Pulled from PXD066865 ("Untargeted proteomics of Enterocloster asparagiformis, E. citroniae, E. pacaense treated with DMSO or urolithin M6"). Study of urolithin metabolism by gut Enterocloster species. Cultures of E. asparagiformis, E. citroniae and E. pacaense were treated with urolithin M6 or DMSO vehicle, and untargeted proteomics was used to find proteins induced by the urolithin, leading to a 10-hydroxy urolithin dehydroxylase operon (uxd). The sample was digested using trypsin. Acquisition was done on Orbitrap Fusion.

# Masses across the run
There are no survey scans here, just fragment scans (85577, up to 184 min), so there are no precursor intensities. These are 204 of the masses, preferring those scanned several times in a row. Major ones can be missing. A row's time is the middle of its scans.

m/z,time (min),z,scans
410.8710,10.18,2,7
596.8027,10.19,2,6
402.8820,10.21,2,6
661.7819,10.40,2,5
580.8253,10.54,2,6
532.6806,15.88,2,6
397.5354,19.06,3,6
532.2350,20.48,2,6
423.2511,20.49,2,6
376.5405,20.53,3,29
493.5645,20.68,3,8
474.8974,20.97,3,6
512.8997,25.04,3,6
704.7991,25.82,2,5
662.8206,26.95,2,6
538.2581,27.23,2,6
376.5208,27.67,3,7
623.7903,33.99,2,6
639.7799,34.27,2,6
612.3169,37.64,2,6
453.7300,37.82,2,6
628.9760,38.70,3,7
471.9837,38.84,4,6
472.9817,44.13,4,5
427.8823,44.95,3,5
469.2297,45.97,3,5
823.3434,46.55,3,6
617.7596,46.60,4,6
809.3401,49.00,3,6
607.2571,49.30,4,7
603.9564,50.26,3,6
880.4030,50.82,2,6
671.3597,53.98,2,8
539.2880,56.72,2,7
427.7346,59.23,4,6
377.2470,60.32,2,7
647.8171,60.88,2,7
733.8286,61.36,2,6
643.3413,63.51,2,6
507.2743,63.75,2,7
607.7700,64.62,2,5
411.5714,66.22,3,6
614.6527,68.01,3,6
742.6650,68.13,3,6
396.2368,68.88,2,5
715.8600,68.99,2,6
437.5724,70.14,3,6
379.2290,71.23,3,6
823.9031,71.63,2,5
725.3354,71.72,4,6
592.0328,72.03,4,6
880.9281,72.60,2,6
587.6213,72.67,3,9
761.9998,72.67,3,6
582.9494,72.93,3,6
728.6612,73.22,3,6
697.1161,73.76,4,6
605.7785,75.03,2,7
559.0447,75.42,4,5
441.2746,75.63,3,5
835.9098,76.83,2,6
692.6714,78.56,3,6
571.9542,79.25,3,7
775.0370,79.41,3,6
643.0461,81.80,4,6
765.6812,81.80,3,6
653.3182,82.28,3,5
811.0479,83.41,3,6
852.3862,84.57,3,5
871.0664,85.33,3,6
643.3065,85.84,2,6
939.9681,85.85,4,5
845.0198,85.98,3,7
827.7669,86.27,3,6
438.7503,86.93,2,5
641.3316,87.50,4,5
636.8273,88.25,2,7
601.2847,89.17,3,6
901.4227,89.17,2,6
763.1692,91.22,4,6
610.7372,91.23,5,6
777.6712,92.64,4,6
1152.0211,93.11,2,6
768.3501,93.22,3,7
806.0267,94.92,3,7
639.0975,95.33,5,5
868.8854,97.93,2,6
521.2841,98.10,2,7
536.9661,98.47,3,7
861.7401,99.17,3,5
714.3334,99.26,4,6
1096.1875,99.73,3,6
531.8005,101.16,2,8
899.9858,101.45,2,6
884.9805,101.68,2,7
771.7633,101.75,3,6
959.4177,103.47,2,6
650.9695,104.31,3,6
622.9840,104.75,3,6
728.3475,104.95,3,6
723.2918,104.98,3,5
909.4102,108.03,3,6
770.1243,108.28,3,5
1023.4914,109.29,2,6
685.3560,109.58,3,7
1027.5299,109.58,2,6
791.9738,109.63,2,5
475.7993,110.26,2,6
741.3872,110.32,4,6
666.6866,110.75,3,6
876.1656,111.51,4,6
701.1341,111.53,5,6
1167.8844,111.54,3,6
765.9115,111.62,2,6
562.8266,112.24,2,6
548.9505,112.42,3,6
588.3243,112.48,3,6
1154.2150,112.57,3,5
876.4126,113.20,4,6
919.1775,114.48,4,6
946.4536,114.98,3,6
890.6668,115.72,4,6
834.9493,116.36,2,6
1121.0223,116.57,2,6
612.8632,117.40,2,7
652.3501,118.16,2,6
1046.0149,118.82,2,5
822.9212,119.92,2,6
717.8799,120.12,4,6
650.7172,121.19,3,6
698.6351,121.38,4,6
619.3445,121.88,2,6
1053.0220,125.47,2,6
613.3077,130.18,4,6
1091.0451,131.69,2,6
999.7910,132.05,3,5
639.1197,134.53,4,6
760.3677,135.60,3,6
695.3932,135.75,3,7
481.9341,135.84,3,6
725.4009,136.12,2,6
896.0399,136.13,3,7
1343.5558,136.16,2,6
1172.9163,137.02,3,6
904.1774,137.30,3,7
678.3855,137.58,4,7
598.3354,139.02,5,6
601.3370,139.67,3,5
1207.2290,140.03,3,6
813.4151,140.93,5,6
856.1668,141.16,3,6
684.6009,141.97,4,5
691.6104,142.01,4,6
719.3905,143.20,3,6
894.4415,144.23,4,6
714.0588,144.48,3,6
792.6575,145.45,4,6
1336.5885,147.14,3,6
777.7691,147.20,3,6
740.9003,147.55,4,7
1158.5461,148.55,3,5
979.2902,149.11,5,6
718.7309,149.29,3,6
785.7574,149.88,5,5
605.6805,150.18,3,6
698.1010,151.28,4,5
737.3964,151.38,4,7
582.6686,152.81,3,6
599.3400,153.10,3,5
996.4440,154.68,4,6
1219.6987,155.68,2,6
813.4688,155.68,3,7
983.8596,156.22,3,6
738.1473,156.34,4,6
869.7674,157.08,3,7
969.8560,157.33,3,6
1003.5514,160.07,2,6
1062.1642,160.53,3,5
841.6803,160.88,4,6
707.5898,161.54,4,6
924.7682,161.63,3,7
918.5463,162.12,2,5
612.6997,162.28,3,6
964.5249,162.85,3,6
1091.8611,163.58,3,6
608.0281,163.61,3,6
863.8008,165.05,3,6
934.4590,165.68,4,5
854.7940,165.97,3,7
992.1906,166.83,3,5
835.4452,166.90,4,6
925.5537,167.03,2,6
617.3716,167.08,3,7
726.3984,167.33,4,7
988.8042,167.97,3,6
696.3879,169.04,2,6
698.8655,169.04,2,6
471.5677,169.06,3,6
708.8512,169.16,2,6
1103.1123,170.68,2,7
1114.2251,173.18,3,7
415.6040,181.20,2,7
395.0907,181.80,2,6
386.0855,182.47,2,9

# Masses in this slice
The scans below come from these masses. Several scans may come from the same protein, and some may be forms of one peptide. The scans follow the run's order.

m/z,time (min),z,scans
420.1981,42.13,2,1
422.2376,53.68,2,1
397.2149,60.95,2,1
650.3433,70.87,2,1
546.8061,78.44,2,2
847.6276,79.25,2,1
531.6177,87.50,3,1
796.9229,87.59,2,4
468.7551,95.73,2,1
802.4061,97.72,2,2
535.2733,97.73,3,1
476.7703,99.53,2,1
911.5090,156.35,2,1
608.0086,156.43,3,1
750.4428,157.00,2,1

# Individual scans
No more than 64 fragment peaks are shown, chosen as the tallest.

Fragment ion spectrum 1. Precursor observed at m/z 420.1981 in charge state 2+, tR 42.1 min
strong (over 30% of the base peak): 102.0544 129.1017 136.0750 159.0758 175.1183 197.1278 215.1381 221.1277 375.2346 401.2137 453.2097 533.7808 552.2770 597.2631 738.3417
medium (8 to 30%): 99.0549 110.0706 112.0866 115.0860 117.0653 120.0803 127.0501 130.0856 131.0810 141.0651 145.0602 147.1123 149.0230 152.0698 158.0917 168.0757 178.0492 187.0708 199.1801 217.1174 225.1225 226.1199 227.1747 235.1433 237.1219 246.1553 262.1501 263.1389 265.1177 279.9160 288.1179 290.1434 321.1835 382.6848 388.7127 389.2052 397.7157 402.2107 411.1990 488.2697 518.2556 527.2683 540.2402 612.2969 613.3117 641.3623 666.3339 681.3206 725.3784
Fragment annotation: 175.1183 (y1), 290.1434 (y2), 453.2097 (y3), 540.2402 (y4), 597.2631 (y5), 158.0917 (y1-NH3), 225.1225 (b2-H2O), 102.0544 (a1), 215.1381 (a2), 411.1990 (p-H2O²⁺), 112.0866 (immonium R-NH3), 136.0750 (immonium Y)
Top candidate: ELGSYDR
Certainty: fair, 80%

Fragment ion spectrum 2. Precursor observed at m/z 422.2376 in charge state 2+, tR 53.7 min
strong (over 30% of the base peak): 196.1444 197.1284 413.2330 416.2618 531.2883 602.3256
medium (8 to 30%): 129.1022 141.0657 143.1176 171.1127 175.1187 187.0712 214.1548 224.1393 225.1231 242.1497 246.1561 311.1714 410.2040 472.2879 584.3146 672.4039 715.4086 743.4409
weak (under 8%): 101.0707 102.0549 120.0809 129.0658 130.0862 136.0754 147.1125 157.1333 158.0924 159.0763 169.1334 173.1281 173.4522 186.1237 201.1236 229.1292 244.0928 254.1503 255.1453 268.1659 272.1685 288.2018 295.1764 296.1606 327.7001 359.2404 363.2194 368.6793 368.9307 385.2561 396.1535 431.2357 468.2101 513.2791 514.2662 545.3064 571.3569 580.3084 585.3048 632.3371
Fragment annotation: 175.1187 (y1), 246.1561 (y2), 359.2404 (y3), 416.2618 (y4), 531.2883 (y5), 602.3256 (y6), 715.4086 (y7), 242.1497 (b2), 158.0924 (y1-NH3), 229.1292 (y2-NH3), 513.2791 (y5-H2O), 514.2662 (y5-NH3), 584.3146 (y6-H2O), 585.3048 (y6-NH3), 224.1393 (b2-H2O), 225.1231 (b2-NH3), 295.1764 (b3-H2O), 296.1606 (b3-NH3), 410.2040 (b4-H2O), 468.2101 (b5-NH3), 580.3084 (b6-H2O), 101.0707 (a1), 214.1548 (a2), 413.2330 (p-H2O²⁺), 143.1176 (int. GL-CO), 159.0763 (int. AD-CO), 171.1127 (int. GL), 187.0712 (int. AD), 244.0928 (int. ADG)
Top candidate: QLADGLAR
Certainty: fair, 70%
Other possibilities: QIADGLAR (speculative, 30%)
I/L variants: identical fragment masses.
Protein: Transcriptional regulator (ABID13_000766, A0AA41K5N3, Enterocloster citroniae)

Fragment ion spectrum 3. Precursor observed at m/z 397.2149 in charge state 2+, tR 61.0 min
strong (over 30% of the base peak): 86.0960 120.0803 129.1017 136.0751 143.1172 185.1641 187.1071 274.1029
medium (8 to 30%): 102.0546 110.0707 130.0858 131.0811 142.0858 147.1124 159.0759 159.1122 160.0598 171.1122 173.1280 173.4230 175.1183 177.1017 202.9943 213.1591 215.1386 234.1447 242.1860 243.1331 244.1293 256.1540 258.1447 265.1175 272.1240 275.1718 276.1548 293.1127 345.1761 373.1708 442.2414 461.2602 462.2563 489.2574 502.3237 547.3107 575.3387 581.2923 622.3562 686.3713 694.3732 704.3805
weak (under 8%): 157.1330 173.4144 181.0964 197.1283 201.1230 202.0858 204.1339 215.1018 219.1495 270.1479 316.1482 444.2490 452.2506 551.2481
Fragment annotation: -
Top candidate: no reliable match

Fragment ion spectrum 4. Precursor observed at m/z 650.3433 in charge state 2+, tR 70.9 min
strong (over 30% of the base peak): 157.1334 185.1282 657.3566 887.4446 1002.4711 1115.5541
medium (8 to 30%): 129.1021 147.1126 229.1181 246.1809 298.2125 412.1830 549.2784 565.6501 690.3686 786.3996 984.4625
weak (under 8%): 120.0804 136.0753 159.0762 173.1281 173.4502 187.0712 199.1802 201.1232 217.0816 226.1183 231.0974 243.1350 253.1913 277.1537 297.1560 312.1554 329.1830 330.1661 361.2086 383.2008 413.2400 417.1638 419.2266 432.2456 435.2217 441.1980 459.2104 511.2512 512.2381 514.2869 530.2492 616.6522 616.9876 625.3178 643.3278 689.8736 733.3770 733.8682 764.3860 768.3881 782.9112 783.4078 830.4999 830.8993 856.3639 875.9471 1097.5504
Fragment annotation: 147.1126 (y1), 246.1809 (y2), 361.2086 (y3), 432.2456 (y4), 657.3566 (y6), 329.1830 (y6²⁺), 786.3996 (y7), 887.4446 (y8), 1002.4711 (y9), 1115.5541 (y10), 185.1282 (b2), 298.2125 (b3), 413.2400 (b4), 514.2869 (b5), 643.3278 (b6), 129.1021 (y1-H2O), 768.3881 (y7-H2O), 435.2217 (y8-H2O²⁺), 984.4625 (y9-H2O), 1097.5504 (y10-H2O), 549.2784 (y10-H2O²⁺), 625.3178 (b6-H2O), 157.1334 (a2), 159.0762 (int. AD-CO), 187.0712 (int. AD), 201.1232 (int. ID-CO), 217.0816 (int. DT), 226.1183 (int. PQ), 229.1181 (int. ID), 231.0974 (int. TE), 297.1560 (int. PQA), 312.1554 (int. IDT-H2O), 330.1661 (int. IDT), 412.1830 (int. PQAD), 459.2104 (int. IDTE), 511.2512 (int. PQADV)
Top candidate: ALIDTEPQADVK
Certainty: firm, 99%
Protein: Transcriptional regulator (ABID13_000766, A0AA41K5N3, Enterocloster citroniae)

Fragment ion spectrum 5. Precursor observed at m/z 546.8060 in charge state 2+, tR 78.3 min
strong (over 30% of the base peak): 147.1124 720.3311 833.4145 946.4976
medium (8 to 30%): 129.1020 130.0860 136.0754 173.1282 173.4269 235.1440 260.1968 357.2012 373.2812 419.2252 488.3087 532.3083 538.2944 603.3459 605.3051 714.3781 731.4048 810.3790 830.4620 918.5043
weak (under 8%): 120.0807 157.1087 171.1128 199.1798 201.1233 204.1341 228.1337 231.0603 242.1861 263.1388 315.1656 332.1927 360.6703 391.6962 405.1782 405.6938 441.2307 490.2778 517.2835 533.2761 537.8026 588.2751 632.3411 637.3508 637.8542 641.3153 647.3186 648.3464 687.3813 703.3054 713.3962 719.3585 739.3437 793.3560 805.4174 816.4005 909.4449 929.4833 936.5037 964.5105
Fragment annotation: 147.1124 (y1), 260.1968 (y2), 373.2812 (y3), 488.3087 (y4), 936.5037 (y8), 490.2778 (b4), 605.3051 (b5), 720.3311 (b6), 360.6703 (b6²⁺), 833.4145 (b7), 946.4976 (b8), 129.1020 (y1-H2O), 130.0860 (y1-NH3), 242.1861 (y2-H2O), 588.2751 (b5-NH3), 703.3054 (b6-NH3), 805.4174 (a7), 918.5043 (a8), 537.8026 (p-H2O²⁺), 538.2944 (p-NH3²⁺), 231.0603 (int. DD), 136.0754 (immonium Y)
Top candidate: RGYIDDIIK
Certainty: firm, 99%
Protein: Carboxyl transferase domain protein (CLOSTASPAR_05439, C0D841, [Clostridium] asparagiforme)

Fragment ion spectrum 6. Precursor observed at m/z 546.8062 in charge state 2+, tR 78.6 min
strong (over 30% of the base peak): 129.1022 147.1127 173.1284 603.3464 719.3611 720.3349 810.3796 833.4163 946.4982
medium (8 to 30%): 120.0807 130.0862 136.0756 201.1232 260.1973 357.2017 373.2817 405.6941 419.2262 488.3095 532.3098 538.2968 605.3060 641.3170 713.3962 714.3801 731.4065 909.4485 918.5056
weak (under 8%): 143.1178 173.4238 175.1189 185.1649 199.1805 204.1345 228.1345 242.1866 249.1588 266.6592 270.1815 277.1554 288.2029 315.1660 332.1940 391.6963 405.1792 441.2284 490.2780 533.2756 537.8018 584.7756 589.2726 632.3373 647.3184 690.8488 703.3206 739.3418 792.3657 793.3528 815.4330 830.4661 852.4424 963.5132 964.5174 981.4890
The same precursor as scan 5 and at about the same time. The peaks in common include that scan's b5, b6, b7, b8, y1, y2, y3 and y4.
Fragment annotation: 147.1127 (y1), 260.1973 (y2), 373.2817 (y3), 488.3095 (y4), 490.2780 (b4), 605.3060 (b5), 720.3349 (b6), 833.4163 (b7), 946.4982 (b8), 129.1022 (y1-H2O), 130.0862 (y1-NH3), 242.1866 (y2-H2O), 918.5056 (a8), 537.8018 (p-H2O²⁺), 538.2968 (p-NH3²⁺), 249.1588 (int. YI-CO), 277.1554 (int. YI), 136.0756 (immonium Y)
Top candidate: RGYIDDIIK
Certainty: firm, 99%
Protein: Carboxyl transferase domain protein (CLOSTASPAR_05439, C0D841, [Clostridium] asparagiforme)

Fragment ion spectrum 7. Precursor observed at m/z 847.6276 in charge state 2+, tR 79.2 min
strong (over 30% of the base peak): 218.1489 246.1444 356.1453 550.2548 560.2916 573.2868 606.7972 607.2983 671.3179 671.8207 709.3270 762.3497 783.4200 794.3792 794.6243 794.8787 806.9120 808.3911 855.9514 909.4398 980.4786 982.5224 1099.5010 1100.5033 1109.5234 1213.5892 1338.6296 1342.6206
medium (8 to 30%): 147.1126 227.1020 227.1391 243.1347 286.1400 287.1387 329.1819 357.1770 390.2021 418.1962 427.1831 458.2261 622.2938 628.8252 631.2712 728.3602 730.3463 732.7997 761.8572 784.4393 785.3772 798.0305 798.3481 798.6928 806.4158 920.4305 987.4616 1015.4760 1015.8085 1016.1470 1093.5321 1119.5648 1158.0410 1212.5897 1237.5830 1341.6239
Fragment annotation: -
Top candidate: unassigned
Part of the spectrum fits: GDIATQEATVSGNFER, charge 2, m/z 847.90; its peaks: 286.1400 (b3), 357.1770 (b4), 458.2261 (b5), 622.2938 (y5), 709.3270 (y6), 808.3911 (y7), 909.4398 (y8), 980.4786 (y9), 1109.5234 (y10), 1237.5830 (y11), 1338.6296 (y12)

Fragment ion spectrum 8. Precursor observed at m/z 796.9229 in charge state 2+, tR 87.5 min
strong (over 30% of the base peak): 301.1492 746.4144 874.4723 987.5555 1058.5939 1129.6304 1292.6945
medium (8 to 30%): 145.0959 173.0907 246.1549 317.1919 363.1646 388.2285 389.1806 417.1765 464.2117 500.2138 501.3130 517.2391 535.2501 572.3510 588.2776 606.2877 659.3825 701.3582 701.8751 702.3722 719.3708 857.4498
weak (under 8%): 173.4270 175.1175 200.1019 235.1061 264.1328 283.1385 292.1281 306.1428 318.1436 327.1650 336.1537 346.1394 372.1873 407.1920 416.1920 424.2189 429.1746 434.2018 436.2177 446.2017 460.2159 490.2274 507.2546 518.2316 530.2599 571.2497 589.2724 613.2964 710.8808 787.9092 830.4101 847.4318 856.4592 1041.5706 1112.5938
Fragment annotation: 175.1175 (y1), 246.1549 (y2), 317.1919 (y3), 388.2285 (y4), 501.3130 (y5), 572.3510 (y6), 659.3825 (y7), 746.4144 (y8), 874.4723 (y9), 987.5555 (y10), 1058.5939 (y11), 1129.6304 (y12), 1292.6945 (y13), 710.8808 (y14²⁺), 173.0907 (b2), 301.1492 (b3), 464.2117 (b4), 535.2501 (b5), 606.2877 (b6), 719.3708 (b7), 847.4318 (b8), 856.4592 (y9-H2O), 857.4498 (y9-NH3), 1041.5706 (y11-NH3), 1112.5938 (y12-NH3), 701.8751 (y14-H2O²⁺), 702.3722 (y14-NH3²⁺), 283.1385 (b3-H2O), 446.2017 (b4-H2O), 517.2391 (b5-H2O), 588.2776 (b6-H2O), 701.3582 (b7-H2O), 830.4101 (b8-NH3), 145.0959 (a2), 436.2177 (a4), 507.2546 (a5), 787.9092 (p-H2O²⁺), 200.1019 (int. AQ), 235.1061 (int. YA), 264.1328 (int. QY-CO), 292.1281 (int. QY), 306.1428 (int. YAA), 363.1646 (int. AQY), 434.2018 (int. AQYA)
Top candidate: TAQYAALQSSALAAAR
Certainty: firm, 99%
Protein: Carboxyl transferase domain protein (CLOSTASPAR_05439, C0D841, [Clostridium] asparagiforme)

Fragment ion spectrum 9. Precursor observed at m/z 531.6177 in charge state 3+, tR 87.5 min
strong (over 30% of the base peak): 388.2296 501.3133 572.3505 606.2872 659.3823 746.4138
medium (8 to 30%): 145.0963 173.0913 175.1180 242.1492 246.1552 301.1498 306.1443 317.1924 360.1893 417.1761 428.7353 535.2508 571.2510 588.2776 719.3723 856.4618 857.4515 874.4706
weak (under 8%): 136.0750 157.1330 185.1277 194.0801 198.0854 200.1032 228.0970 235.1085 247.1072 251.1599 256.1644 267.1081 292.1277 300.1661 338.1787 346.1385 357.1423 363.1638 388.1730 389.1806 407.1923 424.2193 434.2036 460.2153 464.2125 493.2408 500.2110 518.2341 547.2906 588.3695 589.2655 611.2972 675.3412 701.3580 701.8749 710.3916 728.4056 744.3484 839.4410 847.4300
The same neutral mass as scan 8, in a different charge state and at about the same time. Shared peaks include scan 8's y2, y3, y4, y5, y6, y7, y8 and y9.
Fragment annotation: 175.1180 (y1), 246.1552 (y2), 317.1924 (y3), 388.2296 (y4), 501.3133 (y5), 251.1599 (y5²⁺), 572.3505 (y6), 659.3823 (y7), 746.4138 (y8), 874.4706 (y9), 173.0913 (b2), 301.1498 (b3), 464.2125 (b4), 535.2508 (b5), 606.2872 (b6), 719.3723 (b7), 847.4300 (b8), 300.1661 (y3-NH3), 728.4056 (y8-H2O), 856.4618 (y9-H2O), 857.4515 (y9-NH3), 428.7353 (y9-H2O²⁺), 701.8749 (y14-H2O²⁺), 588.2776 (b6-H2O), 589.2655 (b6-NH3), 701.3580 (b7-H2O), 145.0963 (a2), 157.1330 (int. AL-CO), 185.1277 (int. AL), 200.1032 (int. AQ), 235.1085 (int. YA), 242.1492 (int. LQ), 256.1644 (int. AAL), 292.1277 (int. QY), 306.1443 (int. YAA), 363.1638 (int. AQY), 434.2036 (int. AQYA), 136.0750 (immonium Y)
Top candidate: TAQYAALQSSALAAAR
Certainty: firm, 99%
Protein: Carboxyl transferase domain protein (CLOSTASPAR_05439, C0D841, [Clostridium] asparagiforme)

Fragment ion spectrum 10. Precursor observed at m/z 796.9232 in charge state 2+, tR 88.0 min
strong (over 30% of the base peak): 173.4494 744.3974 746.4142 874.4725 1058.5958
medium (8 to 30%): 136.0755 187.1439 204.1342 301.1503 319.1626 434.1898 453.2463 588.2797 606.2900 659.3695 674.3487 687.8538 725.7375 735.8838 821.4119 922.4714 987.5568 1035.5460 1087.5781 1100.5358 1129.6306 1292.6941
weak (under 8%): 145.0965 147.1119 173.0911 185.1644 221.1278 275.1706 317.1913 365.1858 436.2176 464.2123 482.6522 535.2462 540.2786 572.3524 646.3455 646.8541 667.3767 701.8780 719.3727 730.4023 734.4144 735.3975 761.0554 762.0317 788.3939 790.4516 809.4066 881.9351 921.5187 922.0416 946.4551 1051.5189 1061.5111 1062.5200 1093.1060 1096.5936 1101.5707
The same neutral mass as scan 9, in a different charge state and at about the same time. Recurring here: scan 9's b4, b5, b6, b7, y3, y6, y8 and y9.
Fragment annotation: 317.1913 (y3), 572.3524 (y6), 746.4142 (y8), 874.4725 (y9), 987.5568 (y10), 1058.5958 (y11), 1129.6306 (y12), 1292.6941 (y13), 646.8541 (y13²⁺), 173.0911 (b2), 301.1503 (b3), 464.2123 (b4), 535.2462 (b5), 606.2900 (b6), 719.3727 (b7), 701.8780 (y14-H2O²⁺), 588.2797 (b6-H2O), 145.0965 (a2), 436.2176 (a4), 136.0755 (immonium Y)
Top candidate: TAQYAALQSSALAAAR
Certainty: firm, 99%
Protein: Carboxyl transferase domain protein (CLOSTASPAR_05439, C0D841, [Clostridium] asparagiforme)

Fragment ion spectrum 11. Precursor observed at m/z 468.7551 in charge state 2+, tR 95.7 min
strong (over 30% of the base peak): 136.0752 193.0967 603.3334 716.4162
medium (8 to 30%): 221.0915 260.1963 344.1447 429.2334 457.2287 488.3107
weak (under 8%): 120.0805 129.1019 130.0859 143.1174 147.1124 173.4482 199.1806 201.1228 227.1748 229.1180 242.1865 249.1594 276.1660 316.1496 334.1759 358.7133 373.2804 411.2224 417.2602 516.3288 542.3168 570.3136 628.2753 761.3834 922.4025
Relative to scan 5, the neutral mass is about 156.10 Da lighter. Recurring here: scan 5's y1, y2, y3 and y4. Moved by the same mass: scan 5's b4 to 334.1759 (b3 here).
Fragment annotation: 147.1124 (y1), 260.1963 (y2), 373.2804 (y3), 488.3107 (y4), 603.3334 (y5), 716.4162 (y6), 358.7133 (y6²⁺), 221.0915 (b2), 334.1759 (b3), 129.1019 (y1-H2O), 130.0859 (y1-NH3), 242.1865 (y2-H2O), 193.0967 (a2), 199.1806 (int. II-CO), 201.1228 (int. ID-CO), 227.1748 (int. II), 229.1180 (int. ID), 344.1447 (int. IDD), 457.2287 (int. IDDI), 136.0752 (immonium Y)
Top candidate: GYIDDIIK
Certainty: firm, 99%
Protein: Carboxyl transferase domain protein (CLOSTASPAR_05439, C0D841, [Clostridium] asparagiforme)

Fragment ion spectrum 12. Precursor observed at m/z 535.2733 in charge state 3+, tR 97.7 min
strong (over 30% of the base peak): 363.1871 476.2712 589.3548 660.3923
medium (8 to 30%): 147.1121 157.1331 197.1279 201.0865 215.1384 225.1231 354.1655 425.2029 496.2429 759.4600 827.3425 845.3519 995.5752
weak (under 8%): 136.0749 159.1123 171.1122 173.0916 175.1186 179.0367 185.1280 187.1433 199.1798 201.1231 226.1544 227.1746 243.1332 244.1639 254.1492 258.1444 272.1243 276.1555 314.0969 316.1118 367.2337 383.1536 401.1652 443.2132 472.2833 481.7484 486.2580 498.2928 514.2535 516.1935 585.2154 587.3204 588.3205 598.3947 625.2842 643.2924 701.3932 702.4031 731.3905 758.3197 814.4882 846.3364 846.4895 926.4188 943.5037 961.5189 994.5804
Fragment annotation: 147.1121 (y1), 276.1555 (y2), 363.1871 (y3), 476.2712 (y4), 589.3548 (y5), 660.3923 (y6), 759.4600 (y7), 846.4895 (y8), 961.5189 (y9), 243.1332 (b2), 443.2132 (b4), 514.2535 (b5), 643.2924 (b6), 758.3197 (b7), 845.3519 (b8), 258.1444 (y2-H2O), 173.0916 (y3-H2O²⁺), 943.5037 (y9-H2O), 225.1231 (b2-H2O), 354.1655 (b3-H2O), 425.2029 (b4-H2O), 496.2429 (b5-H2O), 625.2842 (b6-H2O), 827.3425 (b8-H2O), 215.1384 (a2), 486.2580 (a5), 157.1331 (int. AL-CO), 171.1122 (int. VA), 185.1280 (int. AL), 199.1798 (int. LI-CO), 201.0865 (int. EA), 201.1231 (int. IS), 227.1746 (int. LI), 272.1243 (int. EAA), 316.1118 (int. AED), 401.1652 (int. EAAE)
Top candidate: EIEAAEDSVALISEK
Certainty: firm, 99%
Protein: Carboxyl transferase domain protein (CLOSTASPAR_05439, C0D841, [Clostridium] asparagiforme)

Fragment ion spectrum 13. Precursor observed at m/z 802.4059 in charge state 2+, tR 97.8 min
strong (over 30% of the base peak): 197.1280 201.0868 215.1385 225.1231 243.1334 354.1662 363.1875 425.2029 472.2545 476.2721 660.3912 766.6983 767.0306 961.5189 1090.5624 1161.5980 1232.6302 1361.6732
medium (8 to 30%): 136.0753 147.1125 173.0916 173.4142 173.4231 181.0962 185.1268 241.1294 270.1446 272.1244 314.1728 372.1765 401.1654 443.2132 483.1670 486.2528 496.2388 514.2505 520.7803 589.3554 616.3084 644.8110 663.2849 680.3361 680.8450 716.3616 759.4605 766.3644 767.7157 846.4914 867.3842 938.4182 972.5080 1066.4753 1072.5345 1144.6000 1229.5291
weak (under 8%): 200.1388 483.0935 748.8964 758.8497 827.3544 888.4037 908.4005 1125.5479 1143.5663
Same neutral mass as scan 12, in a different charge state and at about the same time. Shared peaks include that scan's y1, y3, y4, y5, y6, y7, y8 and y9.
Fragment annotation: 147.1125 (y1), 363.1875 (y3), 476.2721 (y4), 589.3554 (y5), 660.3912 (y6), 759.4605 (y7), 846.4914 (y8), 961.5189 (y9), 1090.5624 (y10), 1161.5980 (y11), 1232.6302 (y12), 1361.6732 (y13), 243.1334 (b2), 372.1765 (b3), 443.2132 (b4), 514.2505 (b5), 472.2545 (y9-H2O²⁺), 225.1231 (b2-H2O), 354.1662 (b3-H2O), 425.2029 (b4-H2O), 496.2388 (b5-H2O), 215.1385 (a2), 486.2528 (a5), 173.0916 (int. EA-CO), 185.1268 (int. AL), 201.0868 (int. EA), 272.1244 (int. EAA), 314.1728 (int. IEA), 401.1654 (int. EAAE)
Top candidate: EIEAAEDSVALISEK
Certainty: firm, 99%
Protein: Carboxyl transferase domain protein (CLOSTASPAR_05439, C0D841, [Clostridium] asparagiforme)

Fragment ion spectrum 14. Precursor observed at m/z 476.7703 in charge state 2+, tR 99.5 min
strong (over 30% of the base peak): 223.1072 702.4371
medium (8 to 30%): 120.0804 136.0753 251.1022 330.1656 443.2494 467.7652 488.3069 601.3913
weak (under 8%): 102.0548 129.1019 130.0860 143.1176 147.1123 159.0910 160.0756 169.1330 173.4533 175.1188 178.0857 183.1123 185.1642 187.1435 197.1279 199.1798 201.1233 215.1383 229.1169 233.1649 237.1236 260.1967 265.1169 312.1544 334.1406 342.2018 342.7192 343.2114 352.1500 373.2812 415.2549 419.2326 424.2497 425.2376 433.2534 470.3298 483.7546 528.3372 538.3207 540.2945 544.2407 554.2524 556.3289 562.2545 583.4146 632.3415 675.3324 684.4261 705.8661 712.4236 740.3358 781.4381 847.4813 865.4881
Fragment annotation: 147.1123 (y1), 260.1967 (y2), 373.2812 (y3), 488.3069 (y4), 601.3913 (y5), 702.4371 (y6), 433.2534 (y7²⁺), 251.1022 (b2), 352.1500 (b3), 129.1019 (y1-H2O), 130.0860 (y1-NH3), 684.4261 (y6-H2O), 342.7192 (y6-H2O²⁺), 343.2114 (y6-NH3²⁺), 424.2497 (y7-H2O²⁺), 334.1406 (b3-H2O), 562.2545 (b5-H2O), 675.3324 (b6-H2O), 223.1072 (a2), 467.7652 (p-H2O²⁺), 187.1435 (int. TL-CO), 197.1279 (int. TL-H2O), 201.1233 (int. LD-CO), 215.1383 (int. TL), 229.1169 (int. LD), 237.1236 (int. YT-CO), 265.1169 (int. YT), 312.1544 (int. TLD-H2O), 330.1656 (int. TLD), 342.2018 (int. LDL), 443.2494 (int. TLDL), 136.0753 (immonium Y)
Top candidate: SYTLDLLK
Certainty: firm, 99%
Protein: Transcriptional regulator (ABID13_000766, A0AA41K5N3, Enterocloster citroniae)

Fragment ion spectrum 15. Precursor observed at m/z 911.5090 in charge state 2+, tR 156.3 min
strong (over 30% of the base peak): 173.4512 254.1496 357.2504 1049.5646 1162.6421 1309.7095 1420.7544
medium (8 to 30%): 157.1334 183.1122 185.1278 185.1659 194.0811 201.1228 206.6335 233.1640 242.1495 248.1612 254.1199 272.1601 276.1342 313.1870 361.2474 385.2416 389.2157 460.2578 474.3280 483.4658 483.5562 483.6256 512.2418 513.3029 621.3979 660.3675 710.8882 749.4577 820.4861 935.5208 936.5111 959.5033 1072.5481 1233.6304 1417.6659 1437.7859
Fragment annotation: 248.1612 (y2), 361.2474 (y3), 474.3280 (y4), 621.3979 (y5), 749.4577 (y7), 820.4861 (y8), 935.5208 (y9), 1049.5646 (y10), 1162.6421 (y11), 1309.7095 (y12), 1437.7859 (y13), 201.1228 (b2), 272.1601 (b3), 385.2416 (b4), 513.3029 (b5), 660.3675 (b6), 1420.7544 (y13-NH3), 710.8882 (y13-NH3²⁺), 183.1122 (b2-H2O), 254.1496 (b3-H2O), 357.2504 (a4), 157.1334 (int. AI-CO), 185.1278 (int. AI), 242.1495 (int. IQ), 276.1342 (int. QF), 313.1870 (int. AIQ), 389.2157 (int. IQF), 460.2578 (int. AIQF)
Top candidate: VTAIQFLNDAGAFLITK
Certainty: firm, 99%
Protein: Transcriptional regulator (ABID13_000766, A0AA41K5N3, Enterocloster citroniae)

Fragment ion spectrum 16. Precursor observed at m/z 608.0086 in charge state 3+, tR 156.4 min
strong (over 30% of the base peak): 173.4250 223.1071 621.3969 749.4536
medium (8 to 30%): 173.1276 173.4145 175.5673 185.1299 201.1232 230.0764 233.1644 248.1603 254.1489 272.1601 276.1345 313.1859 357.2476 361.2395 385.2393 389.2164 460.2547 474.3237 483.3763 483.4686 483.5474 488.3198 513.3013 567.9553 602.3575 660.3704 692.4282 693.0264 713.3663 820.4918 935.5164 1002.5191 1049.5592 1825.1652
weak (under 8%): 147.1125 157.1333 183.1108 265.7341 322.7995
The same neutral mass as scan 15, in a different charge state and at about the same time. Recurring here: scan 15's y2, y3, y4, y5, y7, y8, y9 and y10.
Fragment annotation: 147.1125 (y1), 248.1603 (y2), 361.2395 (y3), 474.3237 (y4), 621.3969 (y5), 692.4282 (y6), 749.4536 (y7), 820.4918 (y8), 935.5164 (y9), 1049.5592 (y10), 201.1232 (b2), 272.1601 (b3), 385.2393 (b4), 513.3013 (b5), 660.3704 (b6), 1002.5191 (b9), 183.1108 (b2-H2O), 254.1489 (b3-H2O), 173.1276 (a2), 357.2476 (a4), 157.1333 (int. AI-CO), 185.1299 (int. AI), 230.0764 (int. ND), 276.1345 (int. QF), 313.1859 (int. AIQ), 389.2164 (int. IQF), 460.2547 (int. AIQF)
Top candidate: VTAIQFLNDAGAFLITK
Certainty: firm, 99%
Protein: Transcriptional regulator (ABID13_000766, A0AA41K5N3, Enterocloster citroniae)

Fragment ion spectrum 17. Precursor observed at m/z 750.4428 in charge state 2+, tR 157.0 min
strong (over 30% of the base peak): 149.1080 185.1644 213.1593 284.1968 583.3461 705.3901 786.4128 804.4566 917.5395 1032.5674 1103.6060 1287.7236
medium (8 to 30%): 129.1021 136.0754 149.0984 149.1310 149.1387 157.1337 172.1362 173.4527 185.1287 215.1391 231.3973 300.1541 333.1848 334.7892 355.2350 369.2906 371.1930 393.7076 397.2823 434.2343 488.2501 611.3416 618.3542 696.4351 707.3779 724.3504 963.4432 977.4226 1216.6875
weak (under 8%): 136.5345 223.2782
Fragment annotation: 333.1848 (y3), 434.2343 (y4), 618.3542 (y6), 705.3901 (y7), 804.4566 (y8), 917.5395 (y9), 1032.5674 (y10), 1103.6060 (y11), 1216.6875 (y12), 1287.7236 (y13), 213.1593 (b2), 284.1968 (b3), 397.2823 (b4), 583.3461 (b6), 696.4351 (b7), 185.1644 (a2), 157.1337 (int. AI-CO), 185.1287 (int. AI), 215.1391 (int. LT), 300.1541 (int. IAD), 355.2350 (int. VAIA), 371.1930 (int. AIAD)
Top candidate: IVAIADIVSALTGTR
Certainty: firm, 99%
Protein: HD domain-containing phosphohydrolase (WMQ36_13195, A0ABV1D6C4, Enterocloster hominis)

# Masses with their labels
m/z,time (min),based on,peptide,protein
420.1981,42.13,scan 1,ELGSYDR (uncertain),-
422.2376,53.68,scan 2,QLADGLAR (I or L uncertain),Transcriptional regulator (A0AA41K5N3)
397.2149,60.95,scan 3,unassigned,-
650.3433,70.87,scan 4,ALIDTEPQADVK,Transcriptional regulator (A0AA41K5N3)
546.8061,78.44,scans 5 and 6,RGYIDDIIK,Carboxyl transferase domain protein (C0D841)
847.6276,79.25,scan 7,unassigned,-
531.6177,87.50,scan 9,TAQYAALQSSALAAAR,Carboxyl transferase domain protein (C0D841)
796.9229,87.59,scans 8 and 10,TAQYAALQSSALAAAR,Carboxyl transferase domain protein (C0D841)
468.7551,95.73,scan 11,GYIDDIIK,Carboxyl transferase domain protein (C0D841)
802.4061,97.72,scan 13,EIEAAEDSVALISEK,Carboxyl transferase domain protein (C0D841)
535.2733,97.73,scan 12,EIEAAEDSVALISEK,Carboxyl transferase domain protein (C0D841)
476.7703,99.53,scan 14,SYTLDLLK,Transcriptional regulator (A0AA41K5N3)
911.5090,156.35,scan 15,VTAIQFLNDAGAFLITK,Transcriptional regulator (A0AA41K5N3)
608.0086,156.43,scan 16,VTAIQFLNDAGAFLITK,Transcriptional regulator (A0AA41K5N3)
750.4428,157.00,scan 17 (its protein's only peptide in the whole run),IVAIADIVSALTGTR,HD domain-containing phosphohydrolase (A0ABV1D6C4) (rests on one peptide)

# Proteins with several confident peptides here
- Scans 2, 4, 14, 15 and 16: 4 peptides of Transcriptional regulator (ABID13_000766, A0AA41K5N3, Enterocloster citroniae). These scans cover residues 2-17, 124-135 and 173-189 of its 221 residues.
- Scans 5, 6, 8, 9, 10, 11, 12 and 13: 4 peptides of Carboxyl transferase domain protein (CLOSTASPAR_05439, C0D841, [Clostridium] asparagiforme). These scans cover residues 419-458 of its 488 residues.